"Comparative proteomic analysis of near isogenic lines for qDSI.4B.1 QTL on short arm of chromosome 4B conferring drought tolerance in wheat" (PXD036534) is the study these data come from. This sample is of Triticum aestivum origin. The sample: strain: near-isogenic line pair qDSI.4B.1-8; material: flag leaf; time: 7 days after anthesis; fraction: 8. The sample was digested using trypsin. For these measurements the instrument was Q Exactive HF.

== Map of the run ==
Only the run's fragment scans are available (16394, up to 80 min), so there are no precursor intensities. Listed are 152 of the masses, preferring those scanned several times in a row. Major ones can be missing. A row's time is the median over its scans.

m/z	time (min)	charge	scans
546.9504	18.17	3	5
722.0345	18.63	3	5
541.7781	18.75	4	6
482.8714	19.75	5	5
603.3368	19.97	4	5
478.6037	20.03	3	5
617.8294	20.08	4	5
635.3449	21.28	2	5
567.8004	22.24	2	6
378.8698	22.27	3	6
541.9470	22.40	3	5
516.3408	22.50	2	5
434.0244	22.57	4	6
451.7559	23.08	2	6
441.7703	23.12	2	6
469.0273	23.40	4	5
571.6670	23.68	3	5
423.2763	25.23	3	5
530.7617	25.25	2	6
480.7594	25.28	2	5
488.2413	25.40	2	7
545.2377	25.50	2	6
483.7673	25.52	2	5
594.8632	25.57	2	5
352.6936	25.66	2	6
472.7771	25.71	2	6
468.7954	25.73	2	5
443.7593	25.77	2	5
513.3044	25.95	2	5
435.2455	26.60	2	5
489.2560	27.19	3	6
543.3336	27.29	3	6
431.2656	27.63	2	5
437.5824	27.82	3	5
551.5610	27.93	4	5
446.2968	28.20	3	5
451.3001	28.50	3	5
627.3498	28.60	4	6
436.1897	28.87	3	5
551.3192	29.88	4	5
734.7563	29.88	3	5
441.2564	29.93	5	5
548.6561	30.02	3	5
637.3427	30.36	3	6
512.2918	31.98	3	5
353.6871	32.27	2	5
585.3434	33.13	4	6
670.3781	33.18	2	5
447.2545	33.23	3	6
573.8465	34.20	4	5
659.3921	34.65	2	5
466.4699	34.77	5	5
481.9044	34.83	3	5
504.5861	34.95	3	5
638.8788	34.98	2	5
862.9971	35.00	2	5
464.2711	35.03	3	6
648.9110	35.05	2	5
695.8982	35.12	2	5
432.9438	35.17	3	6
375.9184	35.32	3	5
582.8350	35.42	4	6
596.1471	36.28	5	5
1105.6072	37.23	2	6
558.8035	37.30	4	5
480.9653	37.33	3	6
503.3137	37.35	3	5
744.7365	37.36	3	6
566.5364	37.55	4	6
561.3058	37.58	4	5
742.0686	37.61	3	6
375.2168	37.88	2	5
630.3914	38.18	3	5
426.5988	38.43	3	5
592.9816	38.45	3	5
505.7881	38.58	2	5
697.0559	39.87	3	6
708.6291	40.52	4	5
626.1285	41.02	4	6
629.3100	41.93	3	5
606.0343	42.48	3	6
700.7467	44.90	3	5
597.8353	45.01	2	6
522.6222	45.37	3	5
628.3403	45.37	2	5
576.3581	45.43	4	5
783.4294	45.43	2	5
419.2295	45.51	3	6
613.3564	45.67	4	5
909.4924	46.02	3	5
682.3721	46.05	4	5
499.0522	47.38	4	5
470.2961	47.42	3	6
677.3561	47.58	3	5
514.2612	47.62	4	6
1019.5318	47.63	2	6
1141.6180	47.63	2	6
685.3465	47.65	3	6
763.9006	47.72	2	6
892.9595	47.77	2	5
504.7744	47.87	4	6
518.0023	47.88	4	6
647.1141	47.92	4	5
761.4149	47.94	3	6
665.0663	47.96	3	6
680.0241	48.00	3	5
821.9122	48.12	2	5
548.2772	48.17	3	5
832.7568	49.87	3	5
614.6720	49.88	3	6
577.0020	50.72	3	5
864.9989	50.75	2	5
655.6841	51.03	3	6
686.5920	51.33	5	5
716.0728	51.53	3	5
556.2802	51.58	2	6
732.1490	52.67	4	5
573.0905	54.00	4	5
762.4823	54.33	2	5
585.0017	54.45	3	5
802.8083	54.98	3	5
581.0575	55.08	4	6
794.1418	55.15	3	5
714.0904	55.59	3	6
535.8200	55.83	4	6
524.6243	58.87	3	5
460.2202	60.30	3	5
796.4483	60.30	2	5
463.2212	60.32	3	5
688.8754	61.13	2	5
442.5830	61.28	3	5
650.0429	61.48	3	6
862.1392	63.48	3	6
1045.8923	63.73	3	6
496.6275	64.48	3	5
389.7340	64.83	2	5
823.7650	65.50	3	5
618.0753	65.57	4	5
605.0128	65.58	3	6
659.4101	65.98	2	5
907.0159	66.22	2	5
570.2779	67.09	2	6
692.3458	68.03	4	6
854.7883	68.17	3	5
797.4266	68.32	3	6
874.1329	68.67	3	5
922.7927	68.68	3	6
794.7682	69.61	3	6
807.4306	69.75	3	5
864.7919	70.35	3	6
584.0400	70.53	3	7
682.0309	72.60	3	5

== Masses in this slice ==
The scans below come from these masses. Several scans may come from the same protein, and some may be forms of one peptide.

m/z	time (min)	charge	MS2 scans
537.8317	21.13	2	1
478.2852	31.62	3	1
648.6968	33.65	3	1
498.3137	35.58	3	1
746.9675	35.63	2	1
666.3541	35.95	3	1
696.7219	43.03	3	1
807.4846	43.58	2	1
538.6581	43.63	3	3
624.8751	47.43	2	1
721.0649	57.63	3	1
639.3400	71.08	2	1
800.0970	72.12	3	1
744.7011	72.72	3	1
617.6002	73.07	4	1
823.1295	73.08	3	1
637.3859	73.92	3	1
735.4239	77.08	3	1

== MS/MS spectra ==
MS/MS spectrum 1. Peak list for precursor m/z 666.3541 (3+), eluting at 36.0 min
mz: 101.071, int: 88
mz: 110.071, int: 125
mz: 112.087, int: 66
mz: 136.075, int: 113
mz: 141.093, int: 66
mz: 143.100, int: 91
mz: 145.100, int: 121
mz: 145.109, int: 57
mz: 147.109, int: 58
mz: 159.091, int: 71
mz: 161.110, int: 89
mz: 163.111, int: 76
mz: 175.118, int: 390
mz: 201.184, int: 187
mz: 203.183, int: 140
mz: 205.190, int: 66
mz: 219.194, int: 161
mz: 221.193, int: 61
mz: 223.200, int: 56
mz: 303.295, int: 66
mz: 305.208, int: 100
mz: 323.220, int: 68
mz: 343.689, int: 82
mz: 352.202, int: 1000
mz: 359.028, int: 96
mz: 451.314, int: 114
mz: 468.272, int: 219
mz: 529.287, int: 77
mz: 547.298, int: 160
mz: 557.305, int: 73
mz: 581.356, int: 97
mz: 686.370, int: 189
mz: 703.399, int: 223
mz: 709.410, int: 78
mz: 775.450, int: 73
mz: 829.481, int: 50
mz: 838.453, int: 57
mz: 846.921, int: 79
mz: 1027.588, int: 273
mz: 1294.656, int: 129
Top hit: (itraq8)-YLQENQVDPQFRR
Estimated confidence: high, 85%
Annotated peaks: [(101.071, "Imm-Q"), (112.087, "Imm-R-NH3"), (136.075, "Imm-Y"), (175.118, "y1"), (305.208, "tag ion"), (343.689, "y5-NH3++"), (352.202, "y5++"), (468.272, "b1"), (529.287, "internal-PQFR"), (581.356, "b2"), (686.370, "y5-NH3"), (703.399, "y5"), (709.410, "b3"), (838.453, "b4"), (1294.656, "b8")]

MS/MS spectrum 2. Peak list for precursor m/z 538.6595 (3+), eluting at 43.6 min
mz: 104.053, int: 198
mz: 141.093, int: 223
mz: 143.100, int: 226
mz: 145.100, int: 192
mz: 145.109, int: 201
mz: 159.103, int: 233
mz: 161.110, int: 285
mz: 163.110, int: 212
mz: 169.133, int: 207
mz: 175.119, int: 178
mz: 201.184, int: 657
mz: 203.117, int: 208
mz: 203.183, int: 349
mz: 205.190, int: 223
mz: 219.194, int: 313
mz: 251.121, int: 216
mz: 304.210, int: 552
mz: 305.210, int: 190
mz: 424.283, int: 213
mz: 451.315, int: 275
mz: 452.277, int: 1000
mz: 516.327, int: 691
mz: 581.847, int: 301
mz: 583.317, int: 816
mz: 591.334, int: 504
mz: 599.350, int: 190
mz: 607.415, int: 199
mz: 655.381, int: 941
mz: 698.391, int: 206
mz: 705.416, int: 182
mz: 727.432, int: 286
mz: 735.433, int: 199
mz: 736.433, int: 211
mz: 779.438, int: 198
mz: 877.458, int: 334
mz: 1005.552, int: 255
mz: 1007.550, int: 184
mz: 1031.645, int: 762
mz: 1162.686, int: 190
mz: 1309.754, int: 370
Top hit: (itraq8)-FMPVIDRK(itraq8)
Estimated confidence: very high, 99%
Annotated peaks: [(104.053, "Imm-M"), (304.210, "y2++"), (305.210, "tag ion"), (424.283, "a1"), (451.315, "y1"), (452.277, "b1"), (516.327, "y6++"), (581.847, "y7++"), (583.317, "b2"), (607.415, "y2"), (705.416, "y3-NH3"), (779.438, "b4"), (1007.550, "b6"), (1031.645, "y6"), (1162.686, "y7")]

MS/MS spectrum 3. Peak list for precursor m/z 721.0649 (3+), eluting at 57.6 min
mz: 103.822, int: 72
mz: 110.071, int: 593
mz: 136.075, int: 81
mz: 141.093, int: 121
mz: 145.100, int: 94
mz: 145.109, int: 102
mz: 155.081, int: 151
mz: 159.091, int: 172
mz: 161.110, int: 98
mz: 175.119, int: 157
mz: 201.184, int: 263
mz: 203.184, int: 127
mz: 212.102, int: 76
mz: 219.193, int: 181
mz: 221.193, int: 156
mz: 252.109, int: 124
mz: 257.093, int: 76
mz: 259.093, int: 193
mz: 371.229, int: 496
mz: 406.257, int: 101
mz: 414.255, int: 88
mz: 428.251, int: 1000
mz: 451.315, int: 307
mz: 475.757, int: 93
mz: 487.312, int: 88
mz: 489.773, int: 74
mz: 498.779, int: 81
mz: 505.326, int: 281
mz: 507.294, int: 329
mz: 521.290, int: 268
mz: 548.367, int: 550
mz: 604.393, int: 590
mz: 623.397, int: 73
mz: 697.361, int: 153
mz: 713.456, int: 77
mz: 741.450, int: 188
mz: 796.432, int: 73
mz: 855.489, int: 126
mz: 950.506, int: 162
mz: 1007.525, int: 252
Top hit: (itraq8)-TVVHNWLGPGVC(mmts)PK(itraq8)
Estimated confidence: very high, 99%
Annotated peaks: [(110.071, "Imm-H"), (155.081, "internal-GP"), (159.091, "Imm-W"), (212.102, "internal-GPG"), (252.109, "internal-HN"), (371.229, "b4++"), (406.257, "b1"), (428.251, "b5++"), (451.315, "y1"), (475.757, "y6++"), (487.312, "b2-H2O"), (505.326, "b2"), (521.290, "b6++"), (548.367, "y2"), (604.393, "b3"), (697.361, "y3"), (713.456, "a4"), (741.450, "b4"), (796.432, "y4"), (855.489, "b5"), (950.506, "y6"), (1007.525, "y7")]

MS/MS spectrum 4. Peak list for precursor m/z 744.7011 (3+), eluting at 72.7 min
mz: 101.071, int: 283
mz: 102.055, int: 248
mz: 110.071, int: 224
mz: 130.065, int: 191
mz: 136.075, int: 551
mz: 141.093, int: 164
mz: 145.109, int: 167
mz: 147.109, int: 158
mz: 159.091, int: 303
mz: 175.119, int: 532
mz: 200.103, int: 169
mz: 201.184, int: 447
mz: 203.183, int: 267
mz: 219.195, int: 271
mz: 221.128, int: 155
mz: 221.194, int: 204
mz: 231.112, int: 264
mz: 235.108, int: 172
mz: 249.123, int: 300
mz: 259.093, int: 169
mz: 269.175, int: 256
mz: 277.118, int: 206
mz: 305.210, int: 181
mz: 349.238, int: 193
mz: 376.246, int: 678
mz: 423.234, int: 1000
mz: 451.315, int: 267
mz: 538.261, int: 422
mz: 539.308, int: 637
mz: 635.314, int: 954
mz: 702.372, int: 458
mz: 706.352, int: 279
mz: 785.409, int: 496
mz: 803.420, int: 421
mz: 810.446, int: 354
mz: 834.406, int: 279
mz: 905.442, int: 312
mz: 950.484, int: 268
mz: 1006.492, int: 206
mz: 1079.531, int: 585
Top hit: (itraq8)-AYYTFEFTAQAPN(deam)FTR
Estimated confidence: very high, 99%
Annotated peaks: [(101.071, "Imm-Q"), (102.055, "Imm-E"), (136.075, "Imm-Y"), (175.119, "y1"), (200.103, "internal-AQ"), (221.128, "internal-TF-CO"), (231.112, "internal-TF-H2O"), (249.123, "internal-TF"), (277.118, "internal-FE"), (305.210, "tag ion"), (376.246, "b1"), (423.234, "y3"), (538.261, "y4"), (539.308, "b2"), (635.314, "y5"), (702.372, "b3"), (706.352, "y6"), (785.409, "b4-H2O"), (803.420, "b4"), (834.406, "y7"), (905.442, "y8"), (950.484, "b5"), (1006.492, "y9"), (1079.531, "b6")]

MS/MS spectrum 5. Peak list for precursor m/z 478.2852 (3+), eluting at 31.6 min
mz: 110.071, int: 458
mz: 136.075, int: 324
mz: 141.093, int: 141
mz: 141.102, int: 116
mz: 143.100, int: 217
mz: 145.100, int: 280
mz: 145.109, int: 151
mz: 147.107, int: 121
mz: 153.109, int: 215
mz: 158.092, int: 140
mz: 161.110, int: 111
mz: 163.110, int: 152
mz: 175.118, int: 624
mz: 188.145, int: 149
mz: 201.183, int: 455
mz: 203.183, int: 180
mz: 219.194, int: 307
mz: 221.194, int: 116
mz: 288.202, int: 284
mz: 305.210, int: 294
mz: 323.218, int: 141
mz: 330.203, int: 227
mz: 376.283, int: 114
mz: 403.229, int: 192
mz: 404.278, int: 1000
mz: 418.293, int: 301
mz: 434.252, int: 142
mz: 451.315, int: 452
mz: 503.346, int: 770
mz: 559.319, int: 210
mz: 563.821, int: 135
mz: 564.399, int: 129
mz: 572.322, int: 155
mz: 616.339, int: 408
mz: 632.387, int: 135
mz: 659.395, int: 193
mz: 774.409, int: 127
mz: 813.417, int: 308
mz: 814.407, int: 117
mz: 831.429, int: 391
Top hit: (itraq8)-VVVGGTGGVVER
Estimated confidence: very high, 99%
Annotated peaks: [(158.092, "y1-NH3"), (175.118, "y1"), (305.210, "tag ion"), (376.283, "a1"), (403.229, "y3"), (404.278, "b1"), (503.346, "b2"), (559.319, "y5"), (616.339, "y6"), (774.409, "y8"), (813.417, "y9-H2O"), (814.407, "y9-NH3"), (831.429, "y9")]

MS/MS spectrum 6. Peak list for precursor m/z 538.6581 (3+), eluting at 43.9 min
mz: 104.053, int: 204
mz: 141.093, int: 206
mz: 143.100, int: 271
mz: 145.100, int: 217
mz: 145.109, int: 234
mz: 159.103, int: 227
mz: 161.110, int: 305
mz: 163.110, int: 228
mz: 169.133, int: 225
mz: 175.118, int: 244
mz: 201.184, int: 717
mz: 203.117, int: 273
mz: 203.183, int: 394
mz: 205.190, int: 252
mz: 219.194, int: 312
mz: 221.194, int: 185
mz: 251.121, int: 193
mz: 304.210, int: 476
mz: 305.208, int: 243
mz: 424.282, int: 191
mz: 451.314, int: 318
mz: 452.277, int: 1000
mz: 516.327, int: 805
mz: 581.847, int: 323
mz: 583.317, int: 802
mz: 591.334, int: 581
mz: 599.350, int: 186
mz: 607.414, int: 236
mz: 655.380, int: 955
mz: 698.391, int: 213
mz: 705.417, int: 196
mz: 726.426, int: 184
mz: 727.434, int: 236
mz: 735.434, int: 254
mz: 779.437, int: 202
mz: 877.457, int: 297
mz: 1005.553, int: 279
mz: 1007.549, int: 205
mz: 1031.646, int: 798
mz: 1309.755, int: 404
The same precursor as scan 2 and at about the same time. Recurring here: that scan's b4, b6, y1, y2, y2++, y6, y6++ and y7++.
Top hit: (itraq8)-FMPVIDRK(itraq8)
Estimated confidence: very high, 99%
Annotated peaks: [(104.053, "Imm-M"), (304.210, "y2++"), (305.208, "tag ion"), (424.282, "a1"), (451.314, "y1"), (452.277, "b1"), (516.327, "y6++"), (581.847, "y7++"), (583.317, "b2"), (607.414, "y2"), (705.417, "y3-NH3"), (779.437, "b4"), (1007.549, "b6"), (1031.646, "y6")]

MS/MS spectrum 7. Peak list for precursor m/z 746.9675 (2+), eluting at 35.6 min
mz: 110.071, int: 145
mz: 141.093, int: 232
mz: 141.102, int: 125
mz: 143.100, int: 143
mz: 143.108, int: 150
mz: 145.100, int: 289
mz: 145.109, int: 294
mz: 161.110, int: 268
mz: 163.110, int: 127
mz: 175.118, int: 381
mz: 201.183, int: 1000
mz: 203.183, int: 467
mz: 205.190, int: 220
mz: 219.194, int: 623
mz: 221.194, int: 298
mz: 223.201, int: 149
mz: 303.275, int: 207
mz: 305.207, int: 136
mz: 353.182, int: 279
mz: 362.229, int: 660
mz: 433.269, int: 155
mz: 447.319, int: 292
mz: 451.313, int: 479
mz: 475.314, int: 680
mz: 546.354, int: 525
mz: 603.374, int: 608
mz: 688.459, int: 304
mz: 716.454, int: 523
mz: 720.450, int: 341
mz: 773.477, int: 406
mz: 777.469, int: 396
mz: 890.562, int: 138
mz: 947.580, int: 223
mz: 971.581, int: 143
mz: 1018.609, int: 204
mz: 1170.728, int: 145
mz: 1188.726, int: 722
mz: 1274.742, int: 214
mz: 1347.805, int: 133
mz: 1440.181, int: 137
Top hit: (itraq8)-GLAGLGPTAK(itraq8)
Estimated confidence: very high, 99%
Annotated peaks: [(362.229, "b1"), (447.319, "a2"), (451.313, "y1"), (475.314, "b2"), (546.354, "b3"), (603.374, "b4"), (688.459, "a5"), (716.454, "b5"), (720.450, "y4"), (773.477, "b6"), (777.469, "y5"), (890.562, "y6"), (947.580, "y7"), (971.581, "b8"), (1018.609, "y8")]

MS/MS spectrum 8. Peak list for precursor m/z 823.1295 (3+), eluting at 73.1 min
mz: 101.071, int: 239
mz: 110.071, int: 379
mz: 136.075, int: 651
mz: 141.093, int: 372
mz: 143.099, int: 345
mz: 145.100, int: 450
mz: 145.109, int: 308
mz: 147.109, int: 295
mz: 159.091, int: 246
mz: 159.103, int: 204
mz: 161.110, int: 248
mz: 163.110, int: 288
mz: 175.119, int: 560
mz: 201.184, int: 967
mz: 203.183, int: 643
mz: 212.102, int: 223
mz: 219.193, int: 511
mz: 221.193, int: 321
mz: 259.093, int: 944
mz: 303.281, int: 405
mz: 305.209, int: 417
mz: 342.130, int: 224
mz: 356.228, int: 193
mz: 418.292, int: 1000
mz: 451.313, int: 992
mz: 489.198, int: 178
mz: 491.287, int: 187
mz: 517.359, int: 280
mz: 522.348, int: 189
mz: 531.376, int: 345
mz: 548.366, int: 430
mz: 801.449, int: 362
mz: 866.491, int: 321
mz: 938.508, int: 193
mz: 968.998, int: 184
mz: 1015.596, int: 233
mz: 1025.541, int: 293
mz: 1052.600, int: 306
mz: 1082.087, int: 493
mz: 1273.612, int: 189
Top hit: (itraq8)-ILYGDGAFDRYLSQIK(itraq8)
Estimated confidence: high, 90%
Annotated peaks: [(101.071, "Imm-Q"), (136.075, "Imm-Y"), (305.209, "tag ion"), (418.292, "b1"), (451.313, "y1"), (531.376, "b2"), (801.449, "y11++"), (866.491, "b5"), (968.998, "y14++"), (1025.541, "y15++")]

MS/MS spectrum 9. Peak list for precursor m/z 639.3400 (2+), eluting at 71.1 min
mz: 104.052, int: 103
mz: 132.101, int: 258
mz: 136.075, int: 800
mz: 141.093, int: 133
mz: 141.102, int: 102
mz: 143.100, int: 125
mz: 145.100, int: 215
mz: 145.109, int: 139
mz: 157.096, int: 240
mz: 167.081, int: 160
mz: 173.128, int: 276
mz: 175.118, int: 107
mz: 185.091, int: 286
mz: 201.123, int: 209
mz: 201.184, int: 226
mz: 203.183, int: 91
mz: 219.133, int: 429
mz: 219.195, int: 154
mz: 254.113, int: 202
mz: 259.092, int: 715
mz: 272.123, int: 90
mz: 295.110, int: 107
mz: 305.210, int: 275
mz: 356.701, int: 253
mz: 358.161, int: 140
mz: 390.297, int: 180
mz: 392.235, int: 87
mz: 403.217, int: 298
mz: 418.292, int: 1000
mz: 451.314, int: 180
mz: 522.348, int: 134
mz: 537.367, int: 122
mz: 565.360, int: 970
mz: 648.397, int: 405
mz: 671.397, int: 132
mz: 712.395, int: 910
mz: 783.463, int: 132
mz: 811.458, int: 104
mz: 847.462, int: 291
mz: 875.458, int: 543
Top hit: (itraq8)-IFM(ox)YPSSI
Estimated confidence: very high, 99%
Annotated peaks: [(104.052, "Imm-M"), (132.101, "y1"), (136.075, "Imm-Y"), (157.096, "internal-PS-CO"), (167.081, "internal-PS-H2O"), (185.091, "internal-PS"), (201.123, "y2-H2O"), (219.133, "y2"), (254.113, "internal-PSS-H2O"), (272.123, "internal-PSS"), (295.110, "internal-FM(ox)"), (305.210, "tag ion"), (390.297, "a1"), (403.217, "y4"), (418.292, "b1"), (537.367, "a2"), (565.360, "b2"), (648.397, "b3-CH4SO"), (712.395, "b3"), (811.458, "b4-CH4SO"), (847.462, "a4"), (875.458, "b4")]

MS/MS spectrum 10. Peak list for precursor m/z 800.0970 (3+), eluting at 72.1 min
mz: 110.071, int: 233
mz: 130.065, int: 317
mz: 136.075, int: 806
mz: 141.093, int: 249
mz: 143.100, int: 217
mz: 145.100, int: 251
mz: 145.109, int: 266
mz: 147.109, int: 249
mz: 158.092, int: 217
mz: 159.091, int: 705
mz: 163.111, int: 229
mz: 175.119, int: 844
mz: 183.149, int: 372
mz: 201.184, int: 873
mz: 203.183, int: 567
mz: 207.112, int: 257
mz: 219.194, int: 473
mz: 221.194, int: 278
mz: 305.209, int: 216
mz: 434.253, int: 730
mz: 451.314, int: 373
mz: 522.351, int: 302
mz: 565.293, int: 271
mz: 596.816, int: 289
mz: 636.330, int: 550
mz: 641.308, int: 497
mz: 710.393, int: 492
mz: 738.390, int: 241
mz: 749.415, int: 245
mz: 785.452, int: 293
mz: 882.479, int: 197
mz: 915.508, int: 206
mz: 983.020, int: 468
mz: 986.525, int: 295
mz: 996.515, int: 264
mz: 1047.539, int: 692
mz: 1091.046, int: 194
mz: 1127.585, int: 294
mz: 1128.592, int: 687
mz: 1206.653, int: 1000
Top hit: (itraq8)-EMAITEGRPILIEAMTYR
Estimated confidence: very high, 99%
Annotated peaks: [(136.075, "Imm-Y"), (158.092, "y1-NH3"), (175.119, "y1"), (305.209, "tag ion"), (434.253, "b1"), (565.293, "b2"), (596.816, "b8++"), (636.330, "b3"), (641.308, "y5"), (710.393, "y12++"), (749.415, "b4"), (983.020, "y17++"), (996.515, "y8"), (1206.653, "y10")]

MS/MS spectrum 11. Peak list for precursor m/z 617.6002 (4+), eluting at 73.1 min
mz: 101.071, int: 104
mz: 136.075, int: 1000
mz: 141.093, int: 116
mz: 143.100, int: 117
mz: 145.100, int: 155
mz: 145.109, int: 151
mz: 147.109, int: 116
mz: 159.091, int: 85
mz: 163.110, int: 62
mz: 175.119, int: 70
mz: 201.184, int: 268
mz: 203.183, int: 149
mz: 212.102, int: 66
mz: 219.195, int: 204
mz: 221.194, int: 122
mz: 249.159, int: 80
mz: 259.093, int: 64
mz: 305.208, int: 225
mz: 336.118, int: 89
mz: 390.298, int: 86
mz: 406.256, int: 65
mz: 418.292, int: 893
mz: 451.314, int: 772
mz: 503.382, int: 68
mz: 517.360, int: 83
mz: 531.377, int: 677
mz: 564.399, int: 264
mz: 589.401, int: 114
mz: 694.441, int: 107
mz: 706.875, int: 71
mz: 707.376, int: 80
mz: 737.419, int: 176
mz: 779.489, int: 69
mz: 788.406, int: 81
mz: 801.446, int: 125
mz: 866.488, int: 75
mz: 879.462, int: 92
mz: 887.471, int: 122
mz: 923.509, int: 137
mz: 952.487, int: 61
Same neutral mass as scan 8, in a different charge state and at about the same time. Shared peaks include that scan's b1, b2, b5, y1 and y11++.
Top hit: (itraq8)-ILYGDGAFDRYLSQIK(itraq8)
Estimated confidence: very high, 99%
Annotated peaks: [(101.071, "Imm-Q"), (136.075, "Imm-Y"), (336.118, "internal-YGD"), (390.298, "a1"), (418.292, "b1"), (451.314, "y1"), (503.382, "a2"), (531.377, "b2"), (564.399, "y2"), (694.441, "b3"), (706.875, "b10++"), (707.376, "b10++ iso1"), (737.419, "y9++"), (779.489, "y4"), (788.406, "b11++"), (801.446, "y11++"), (866.488, "b5"), (879.462, "b13-H2O++"), (887.471, "y13++"), (923.509, "b6"), (952.487, "b14++")]

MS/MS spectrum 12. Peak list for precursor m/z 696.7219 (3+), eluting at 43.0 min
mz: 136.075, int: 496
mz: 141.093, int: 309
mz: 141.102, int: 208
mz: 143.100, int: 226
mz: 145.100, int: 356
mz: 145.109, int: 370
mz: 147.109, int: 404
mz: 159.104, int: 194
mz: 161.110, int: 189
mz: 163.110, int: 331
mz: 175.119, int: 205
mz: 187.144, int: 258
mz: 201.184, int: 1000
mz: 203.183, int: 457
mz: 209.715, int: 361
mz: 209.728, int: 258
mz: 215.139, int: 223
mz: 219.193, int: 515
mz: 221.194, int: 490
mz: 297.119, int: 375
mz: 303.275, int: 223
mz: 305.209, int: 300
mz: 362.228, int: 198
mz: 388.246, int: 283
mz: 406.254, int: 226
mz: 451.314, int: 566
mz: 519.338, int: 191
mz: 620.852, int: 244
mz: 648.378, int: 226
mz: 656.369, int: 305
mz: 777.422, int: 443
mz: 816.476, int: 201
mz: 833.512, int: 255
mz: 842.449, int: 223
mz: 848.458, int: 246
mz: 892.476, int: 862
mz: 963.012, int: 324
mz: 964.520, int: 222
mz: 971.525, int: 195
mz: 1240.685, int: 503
Top hit: (itraq8)-TLEEAPFYPREK(itraq8)
Estimated confidence: very high, 99%
Annotated peaks: [(136.075, "Imm-Y"), (305.209, "tag ion"), (406.254, "b1"), (451.314, "y1"), (519.338, "b2"), (620.852, "y7++"), (648.378, "b3"), (656.369, "y8++"), (777.422, "b4"), (816.476, "y4-NH3"), (833.512, "y4"), (848.458, "b5"), (1240.685, "y7")]

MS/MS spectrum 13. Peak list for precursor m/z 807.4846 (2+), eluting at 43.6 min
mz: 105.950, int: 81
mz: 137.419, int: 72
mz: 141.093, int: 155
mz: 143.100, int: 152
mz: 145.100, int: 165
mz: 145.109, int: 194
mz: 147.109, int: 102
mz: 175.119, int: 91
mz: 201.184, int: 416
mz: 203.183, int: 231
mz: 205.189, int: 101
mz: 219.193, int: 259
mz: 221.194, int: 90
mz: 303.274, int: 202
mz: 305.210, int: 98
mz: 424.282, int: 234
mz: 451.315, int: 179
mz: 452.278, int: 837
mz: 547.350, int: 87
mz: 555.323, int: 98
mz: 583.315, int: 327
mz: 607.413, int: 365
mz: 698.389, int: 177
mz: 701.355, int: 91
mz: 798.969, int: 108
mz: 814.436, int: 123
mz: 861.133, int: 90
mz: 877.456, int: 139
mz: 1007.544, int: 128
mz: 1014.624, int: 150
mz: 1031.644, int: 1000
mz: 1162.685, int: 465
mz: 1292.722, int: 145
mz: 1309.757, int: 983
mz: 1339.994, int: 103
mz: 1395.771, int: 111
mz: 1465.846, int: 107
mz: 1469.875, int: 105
Same neutral mass as scan 2, at another charge and at about the same time. The peaks in common include scan 2's b1, b2, b6, y1, y2, y6 and y7.
Top hit: (itraq8)-FMPVIDRK(itraq8)
Estimated confidence: high, 95%
Annotated peaks: [(305.210, "tag ion"), (424.282, "a1"), (451.315, "y1"), (452.278, "b1"), (555.323, "a2"), (583.315, "b2"), (607.413, "y2"), (798.969, "parent-NH3++"), (1007.544, "b6"), (1014.624, "y6-NH3"), (1031.644, "y6"), (1162.685, "y7")]

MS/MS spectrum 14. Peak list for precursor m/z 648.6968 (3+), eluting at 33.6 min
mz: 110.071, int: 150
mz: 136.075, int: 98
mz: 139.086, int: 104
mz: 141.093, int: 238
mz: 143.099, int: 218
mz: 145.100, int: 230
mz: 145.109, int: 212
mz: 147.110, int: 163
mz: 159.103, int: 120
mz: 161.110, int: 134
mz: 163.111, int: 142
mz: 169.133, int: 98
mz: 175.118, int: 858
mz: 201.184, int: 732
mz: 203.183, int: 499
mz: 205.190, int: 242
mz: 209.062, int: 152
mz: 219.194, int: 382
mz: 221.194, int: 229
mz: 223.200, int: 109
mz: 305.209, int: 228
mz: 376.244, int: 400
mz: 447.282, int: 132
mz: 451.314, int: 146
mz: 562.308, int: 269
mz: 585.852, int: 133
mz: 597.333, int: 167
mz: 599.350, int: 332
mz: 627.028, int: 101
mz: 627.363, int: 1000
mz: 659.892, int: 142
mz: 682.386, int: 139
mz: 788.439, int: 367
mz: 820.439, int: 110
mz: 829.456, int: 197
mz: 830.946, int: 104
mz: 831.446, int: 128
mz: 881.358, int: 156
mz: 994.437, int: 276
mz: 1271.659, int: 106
Top hit: (itraq8)-AADGK(itraq8)FM(ox)PVIDR
Estimated confidence: low, 60%
Annotated peaks: [(175.118, "y1"), (305.209, "tag ion"), (376.244, "b1"), (447.282, "b2"), (562.308, "b3"), (599.350, "y5"), (627.363, "parent-CH4SO+++"), (682.386, "y6-CH4SO")]

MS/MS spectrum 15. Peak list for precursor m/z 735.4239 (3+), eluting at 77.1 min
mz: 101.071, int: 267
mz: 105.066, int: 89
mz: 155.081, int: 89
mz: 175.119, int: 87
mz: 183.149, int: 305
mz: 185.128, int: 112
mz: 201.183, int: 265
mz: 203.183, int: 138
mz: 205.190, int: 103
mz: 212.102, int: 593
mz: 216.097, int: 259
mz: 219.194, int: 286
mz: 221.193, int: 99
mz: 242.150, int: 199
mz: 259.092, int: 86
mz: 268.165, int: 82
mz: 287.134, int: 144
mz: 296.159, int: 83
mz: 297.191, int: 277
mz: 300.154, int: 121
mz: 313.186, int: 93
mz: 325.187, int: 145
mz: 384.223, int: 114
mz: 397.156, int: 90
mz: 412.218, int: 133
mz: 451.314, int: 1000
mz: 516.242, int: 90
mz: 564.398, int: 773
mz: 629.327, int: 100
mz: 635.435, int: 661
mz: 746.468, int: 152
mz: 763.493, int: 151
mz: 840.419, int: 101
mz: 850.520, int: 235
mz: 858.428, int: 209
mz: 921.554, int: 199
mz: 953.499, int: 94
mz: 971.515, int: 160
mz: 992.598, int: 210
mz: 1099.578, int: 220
Top hit: unidentified

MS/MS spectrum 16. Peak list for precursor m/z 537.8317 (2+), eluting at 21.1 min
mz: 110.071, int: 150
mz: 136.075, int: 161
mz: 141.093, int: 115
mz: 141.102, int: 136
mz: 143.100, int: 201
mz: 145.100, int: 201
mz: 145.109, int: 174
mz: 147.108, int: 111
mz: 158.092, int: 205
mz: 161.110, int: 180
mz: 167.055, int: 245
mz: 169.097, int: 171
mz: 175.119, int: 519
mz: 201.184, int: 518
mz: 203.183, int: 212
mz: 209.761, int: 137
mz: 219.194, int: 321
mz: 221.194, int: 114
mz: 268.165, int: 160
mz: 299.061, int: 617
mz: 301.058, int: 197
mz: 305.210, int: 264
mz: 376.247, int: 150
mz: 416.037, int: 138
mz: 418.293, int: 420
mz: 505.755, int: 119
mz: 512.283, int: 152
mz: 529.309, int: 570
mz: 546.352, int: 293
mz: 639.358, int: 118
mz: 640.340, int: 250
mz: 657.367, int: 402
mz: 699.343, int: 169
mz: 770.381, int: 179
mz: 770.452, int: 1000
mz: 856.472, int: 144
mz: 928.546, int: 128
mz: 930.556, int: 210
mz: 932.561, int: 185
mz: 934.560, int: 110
Top hit: (itraq8)-IQPAVSR
Estimated confidence: high, 85%
Annotated peaks: [(158.092, "y1-NH3"), (175.119, "y1"), (268.165, "internal-PAV"), (305.210, "tag ion"), (418.293, "b1"), (512.283, "y5-NH3"), (529.309, "y5"), (546.352, "b2"), (639.358, "y6-H2O"), (640.340, "y6-NH3"), (657.367, "y6")]

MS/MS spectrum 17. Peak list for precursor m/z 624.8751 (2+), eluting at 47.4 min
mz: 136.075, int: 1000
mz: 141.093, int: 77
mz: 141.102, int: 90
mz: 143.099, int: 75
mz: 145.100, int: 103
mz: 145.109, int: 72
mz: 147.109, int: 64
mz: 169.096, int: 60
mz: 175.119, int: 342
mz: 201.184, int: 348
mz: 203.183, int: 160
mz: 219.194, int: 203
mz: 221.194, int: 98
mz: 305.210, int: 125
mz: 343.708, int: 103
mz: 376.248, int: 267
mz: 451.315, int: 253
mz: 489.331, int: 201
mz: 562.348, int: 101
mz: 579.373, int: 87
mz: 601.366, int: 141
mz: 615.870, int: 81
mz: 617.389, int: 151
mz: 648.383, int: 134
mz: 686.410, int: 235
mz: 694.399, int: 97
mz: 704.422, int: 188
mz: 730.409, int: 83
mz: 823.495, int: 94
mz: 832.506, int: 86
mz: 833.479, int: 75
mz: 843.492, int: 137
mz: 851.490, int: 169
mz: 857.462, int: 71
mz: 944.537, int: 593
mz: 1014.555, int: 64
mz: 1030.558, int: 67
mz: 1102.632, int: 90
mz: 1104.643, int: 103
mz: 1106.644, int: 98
Top hit: (itraq8)-TLELALER
Estimated confidence: very high, 99%
Annotated peaks: [(175.119, "y1"), (305.210, "tag ion"), (601.366, "y5"), (615.870, "parent-H2O++"), (648.383, "b3"), (730.409, "y6"), (832.506, "b5"), (843.492, "y7")]
Likely also present: (itraq8)-ALQSFYYDQK(itraq8), charge 3, m/z 624.34; its peaks: y1 451.315, b2 489.331, y2 579.373, b3 617.389, y3 694.399, b4 704.422, b5 851.490, y4 857.462, b6 1014.555

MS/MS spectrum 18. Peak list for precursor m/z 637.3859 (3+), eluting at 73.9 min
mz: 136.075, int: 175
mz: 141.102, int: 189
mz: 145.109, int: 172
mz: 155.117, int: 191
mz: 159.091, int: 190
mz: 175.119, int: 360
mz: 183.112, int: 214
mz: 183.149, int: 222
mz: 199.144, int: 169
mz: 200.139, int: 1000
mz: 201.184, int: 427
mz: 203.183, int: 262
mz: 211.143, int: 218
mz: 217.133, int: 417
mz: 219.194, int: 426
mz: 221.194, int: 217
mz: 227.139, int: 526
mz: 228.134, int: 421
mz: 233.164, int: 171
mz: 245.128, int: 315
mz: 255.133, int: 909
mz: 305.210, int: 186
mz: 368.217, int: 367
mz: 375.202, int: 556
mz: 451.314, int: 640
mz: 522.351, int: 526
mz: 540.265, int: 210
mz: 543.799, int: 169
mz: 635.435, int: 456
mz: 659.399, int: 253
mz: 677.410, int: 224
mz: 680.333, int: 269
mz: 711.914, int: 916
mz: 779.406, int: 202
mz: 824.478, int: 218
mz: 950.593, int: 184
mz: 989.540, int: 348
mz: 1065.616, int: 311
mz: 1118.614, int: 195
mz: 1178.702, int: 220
Top hit: no reliable match

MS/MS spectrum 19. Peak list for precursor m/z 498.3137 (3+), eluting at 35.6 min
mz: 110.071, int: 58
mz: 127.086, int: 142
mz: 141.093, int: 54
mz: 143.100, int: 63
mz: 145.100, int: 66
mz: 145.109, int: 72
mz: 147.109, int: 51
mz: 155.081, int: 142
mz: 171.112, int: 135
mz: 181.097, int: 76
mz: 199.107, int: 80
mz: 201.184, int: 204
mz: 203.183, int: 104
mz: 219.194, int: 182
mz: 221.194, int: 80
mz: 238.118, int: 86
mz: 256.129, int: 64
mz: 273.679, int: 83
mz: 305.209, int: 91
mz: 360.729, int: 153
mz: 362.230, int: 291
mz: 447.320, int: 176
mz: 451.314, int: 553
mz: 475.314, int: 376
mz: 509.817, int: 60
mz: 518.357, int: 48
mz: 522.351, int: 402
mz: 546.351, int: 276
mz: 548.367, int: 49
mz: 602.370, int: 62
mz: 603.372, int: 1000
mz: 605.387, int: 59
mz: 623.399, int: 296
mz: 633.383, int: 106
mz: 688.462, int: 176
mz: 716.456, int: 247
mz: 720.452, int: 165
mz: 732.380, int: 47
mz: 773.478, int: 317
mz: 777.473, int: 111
The same neutral mass as scan 7, at another charge and at about the same time. The peaks in common include scan 7's b2, b3, b4, b5, b6, y1, y4 and y5.
Top hit: (itraq8)-GLAGLGPTAK(itraq8)
Estimated confidence: very high, 99%
Annotated peaks: [(127.086, "internal-GP-CO"), (155.081, "internal-GP"), (171.112, "internal-GL"), (181.097, "internal-PT-H2O"), (199.107, "internal-PT"), (238.118, "internal-GPT-H2O"), (256.129, "internal-GPT"), (305.209, "tag ion"), (360.729, "y4++"), (362.230, "b1"), (447.320, "a2"), (451.314, "y1"), (475.314, "b2"), (518.357, "a3"), (522.351, "y2"), (546.351, "b3"), (603.372, "b4"), (605.387, "y3-H2O"), (623.399, "y3"), (688.462, "a5"), (716.456, "b5"), (720.452, "y4"), (773.478, "b6"), (777.473, "y5")]

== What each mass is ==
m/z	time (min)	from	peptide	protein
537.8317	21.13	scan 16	(itraq8)-IQPAVSR	NADH:ubiquinone reductase (non-electrogenic) (A0A3B6GXN3)
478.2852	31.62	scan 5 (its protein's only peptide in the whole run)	(itraq8)-VVVGGTGGVVER	Uncharacterized protein (A0A077RRB6) (rests on one peptide)
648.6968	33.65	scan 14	(itraq8)-AADGK(itraq8)FM(ox)PVIDR (uncertain)	PsbP C-terminal domain-containing protein (A0A9R1GDJ9), if the peptide is right
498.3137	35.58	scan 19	(itraq8)-GLAGLGPTAK(itraq8)	NADH:ubiquinone reductase (non-electrogenic) (A0A3B6GXN3)
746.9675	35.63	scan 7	(itraq8)-GLAGLGPTAK(itraq8)	NADH:ubiquinone reductase (non-electrogenic) (A0A3B6GXN3)
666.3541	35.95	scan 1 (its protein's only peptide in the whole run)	(itraq8)-YLQENQVDPQFRR	MGS-like domain-containing protein (A0A3B6ETK4) (rests on one peptide)
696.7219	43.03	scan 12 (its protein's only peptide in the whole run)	(itraq8)-TLEEAPFYPREK(itraq8)	COX VIIa-like protein (A0A9R1EQH4) (rests on one peptide)
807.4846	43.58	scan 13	(itraq8)-FMPVIDRK(itraq8)	PsbP C-terminal domain-containing protein (A0A9R1GDJ9)
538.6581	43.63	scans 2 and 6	(itraq8)-FMPVIDRK(itraq8)	PsbP C-terminal domain-containing protein (A0A9R1GDJ9)
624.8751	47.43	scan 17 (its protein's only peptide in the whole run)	(itraq8)-TLELALER	Protein WEAK CHLOROPLAST MOVEMENT UNDER BLUE LIGHT 1 (A0A9R1EQ83) (rests on one peptide)
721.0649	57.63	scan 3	(itraq8)-TVVHNWLGPGVC(mmts)PK(itraq8)	Beta-hexosaminidase (A0A9R1D954)
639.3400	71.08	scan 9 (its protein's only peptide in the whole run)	(itraq8)-IFM(ox)YPSSI	Ribosomal protein L35A (A0A9R1IBY9) (rests on one peptide)
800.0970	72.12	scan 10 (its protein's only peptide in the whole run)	(itraq8)-EMAITEGRPILIEAMTYR	3-methyl-2-oxobutanoate dehydrogenase (2-methylpropanoyl-transferring) (A0A9R1HFT2) (rests on one peptide)
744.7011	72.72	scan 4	(itraq8)-AYYTFEFTAQAPN(deam)FTR	PsbP C-terminal domain-containing protein (A0A9R1GDJ9)
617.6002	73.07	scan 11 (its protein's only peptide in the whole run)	(itraq8)-ILYGDGAFDRYLSQIK(itraq8)	Clp ATPase C-terminal domain-containing protein (A0A9R1MUC7) (rests on one peptide)
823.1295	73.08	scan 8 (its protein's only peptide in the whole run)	(itraq8)-ILYGDGAFDRYLSQIK(itraq8)	Clp ATPase C-terminal domain-containing protein (A0A9R1MUC7) (rests on one peptide)
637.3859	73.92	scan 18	not assigned	-
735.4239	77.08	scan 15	not assigned	-

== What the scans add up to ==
- Scans 2, 4, 6 and 13: 2 peptides of PsbP C-terminal domain-containing protein (CFC21_053882, A0A9R1GDJ9). These scans cover residues 118-125 and 209-224 of its 269 residues. Scan 14 may belong here too.
- Scans 7, 16 and 19: 2 peptides of NADH:ubiquinone reductase (non-electrogenic) (LOC123079632, A0A3B6GXN3). These scans cover residues 51-60 and 124-130 of its 501 residues.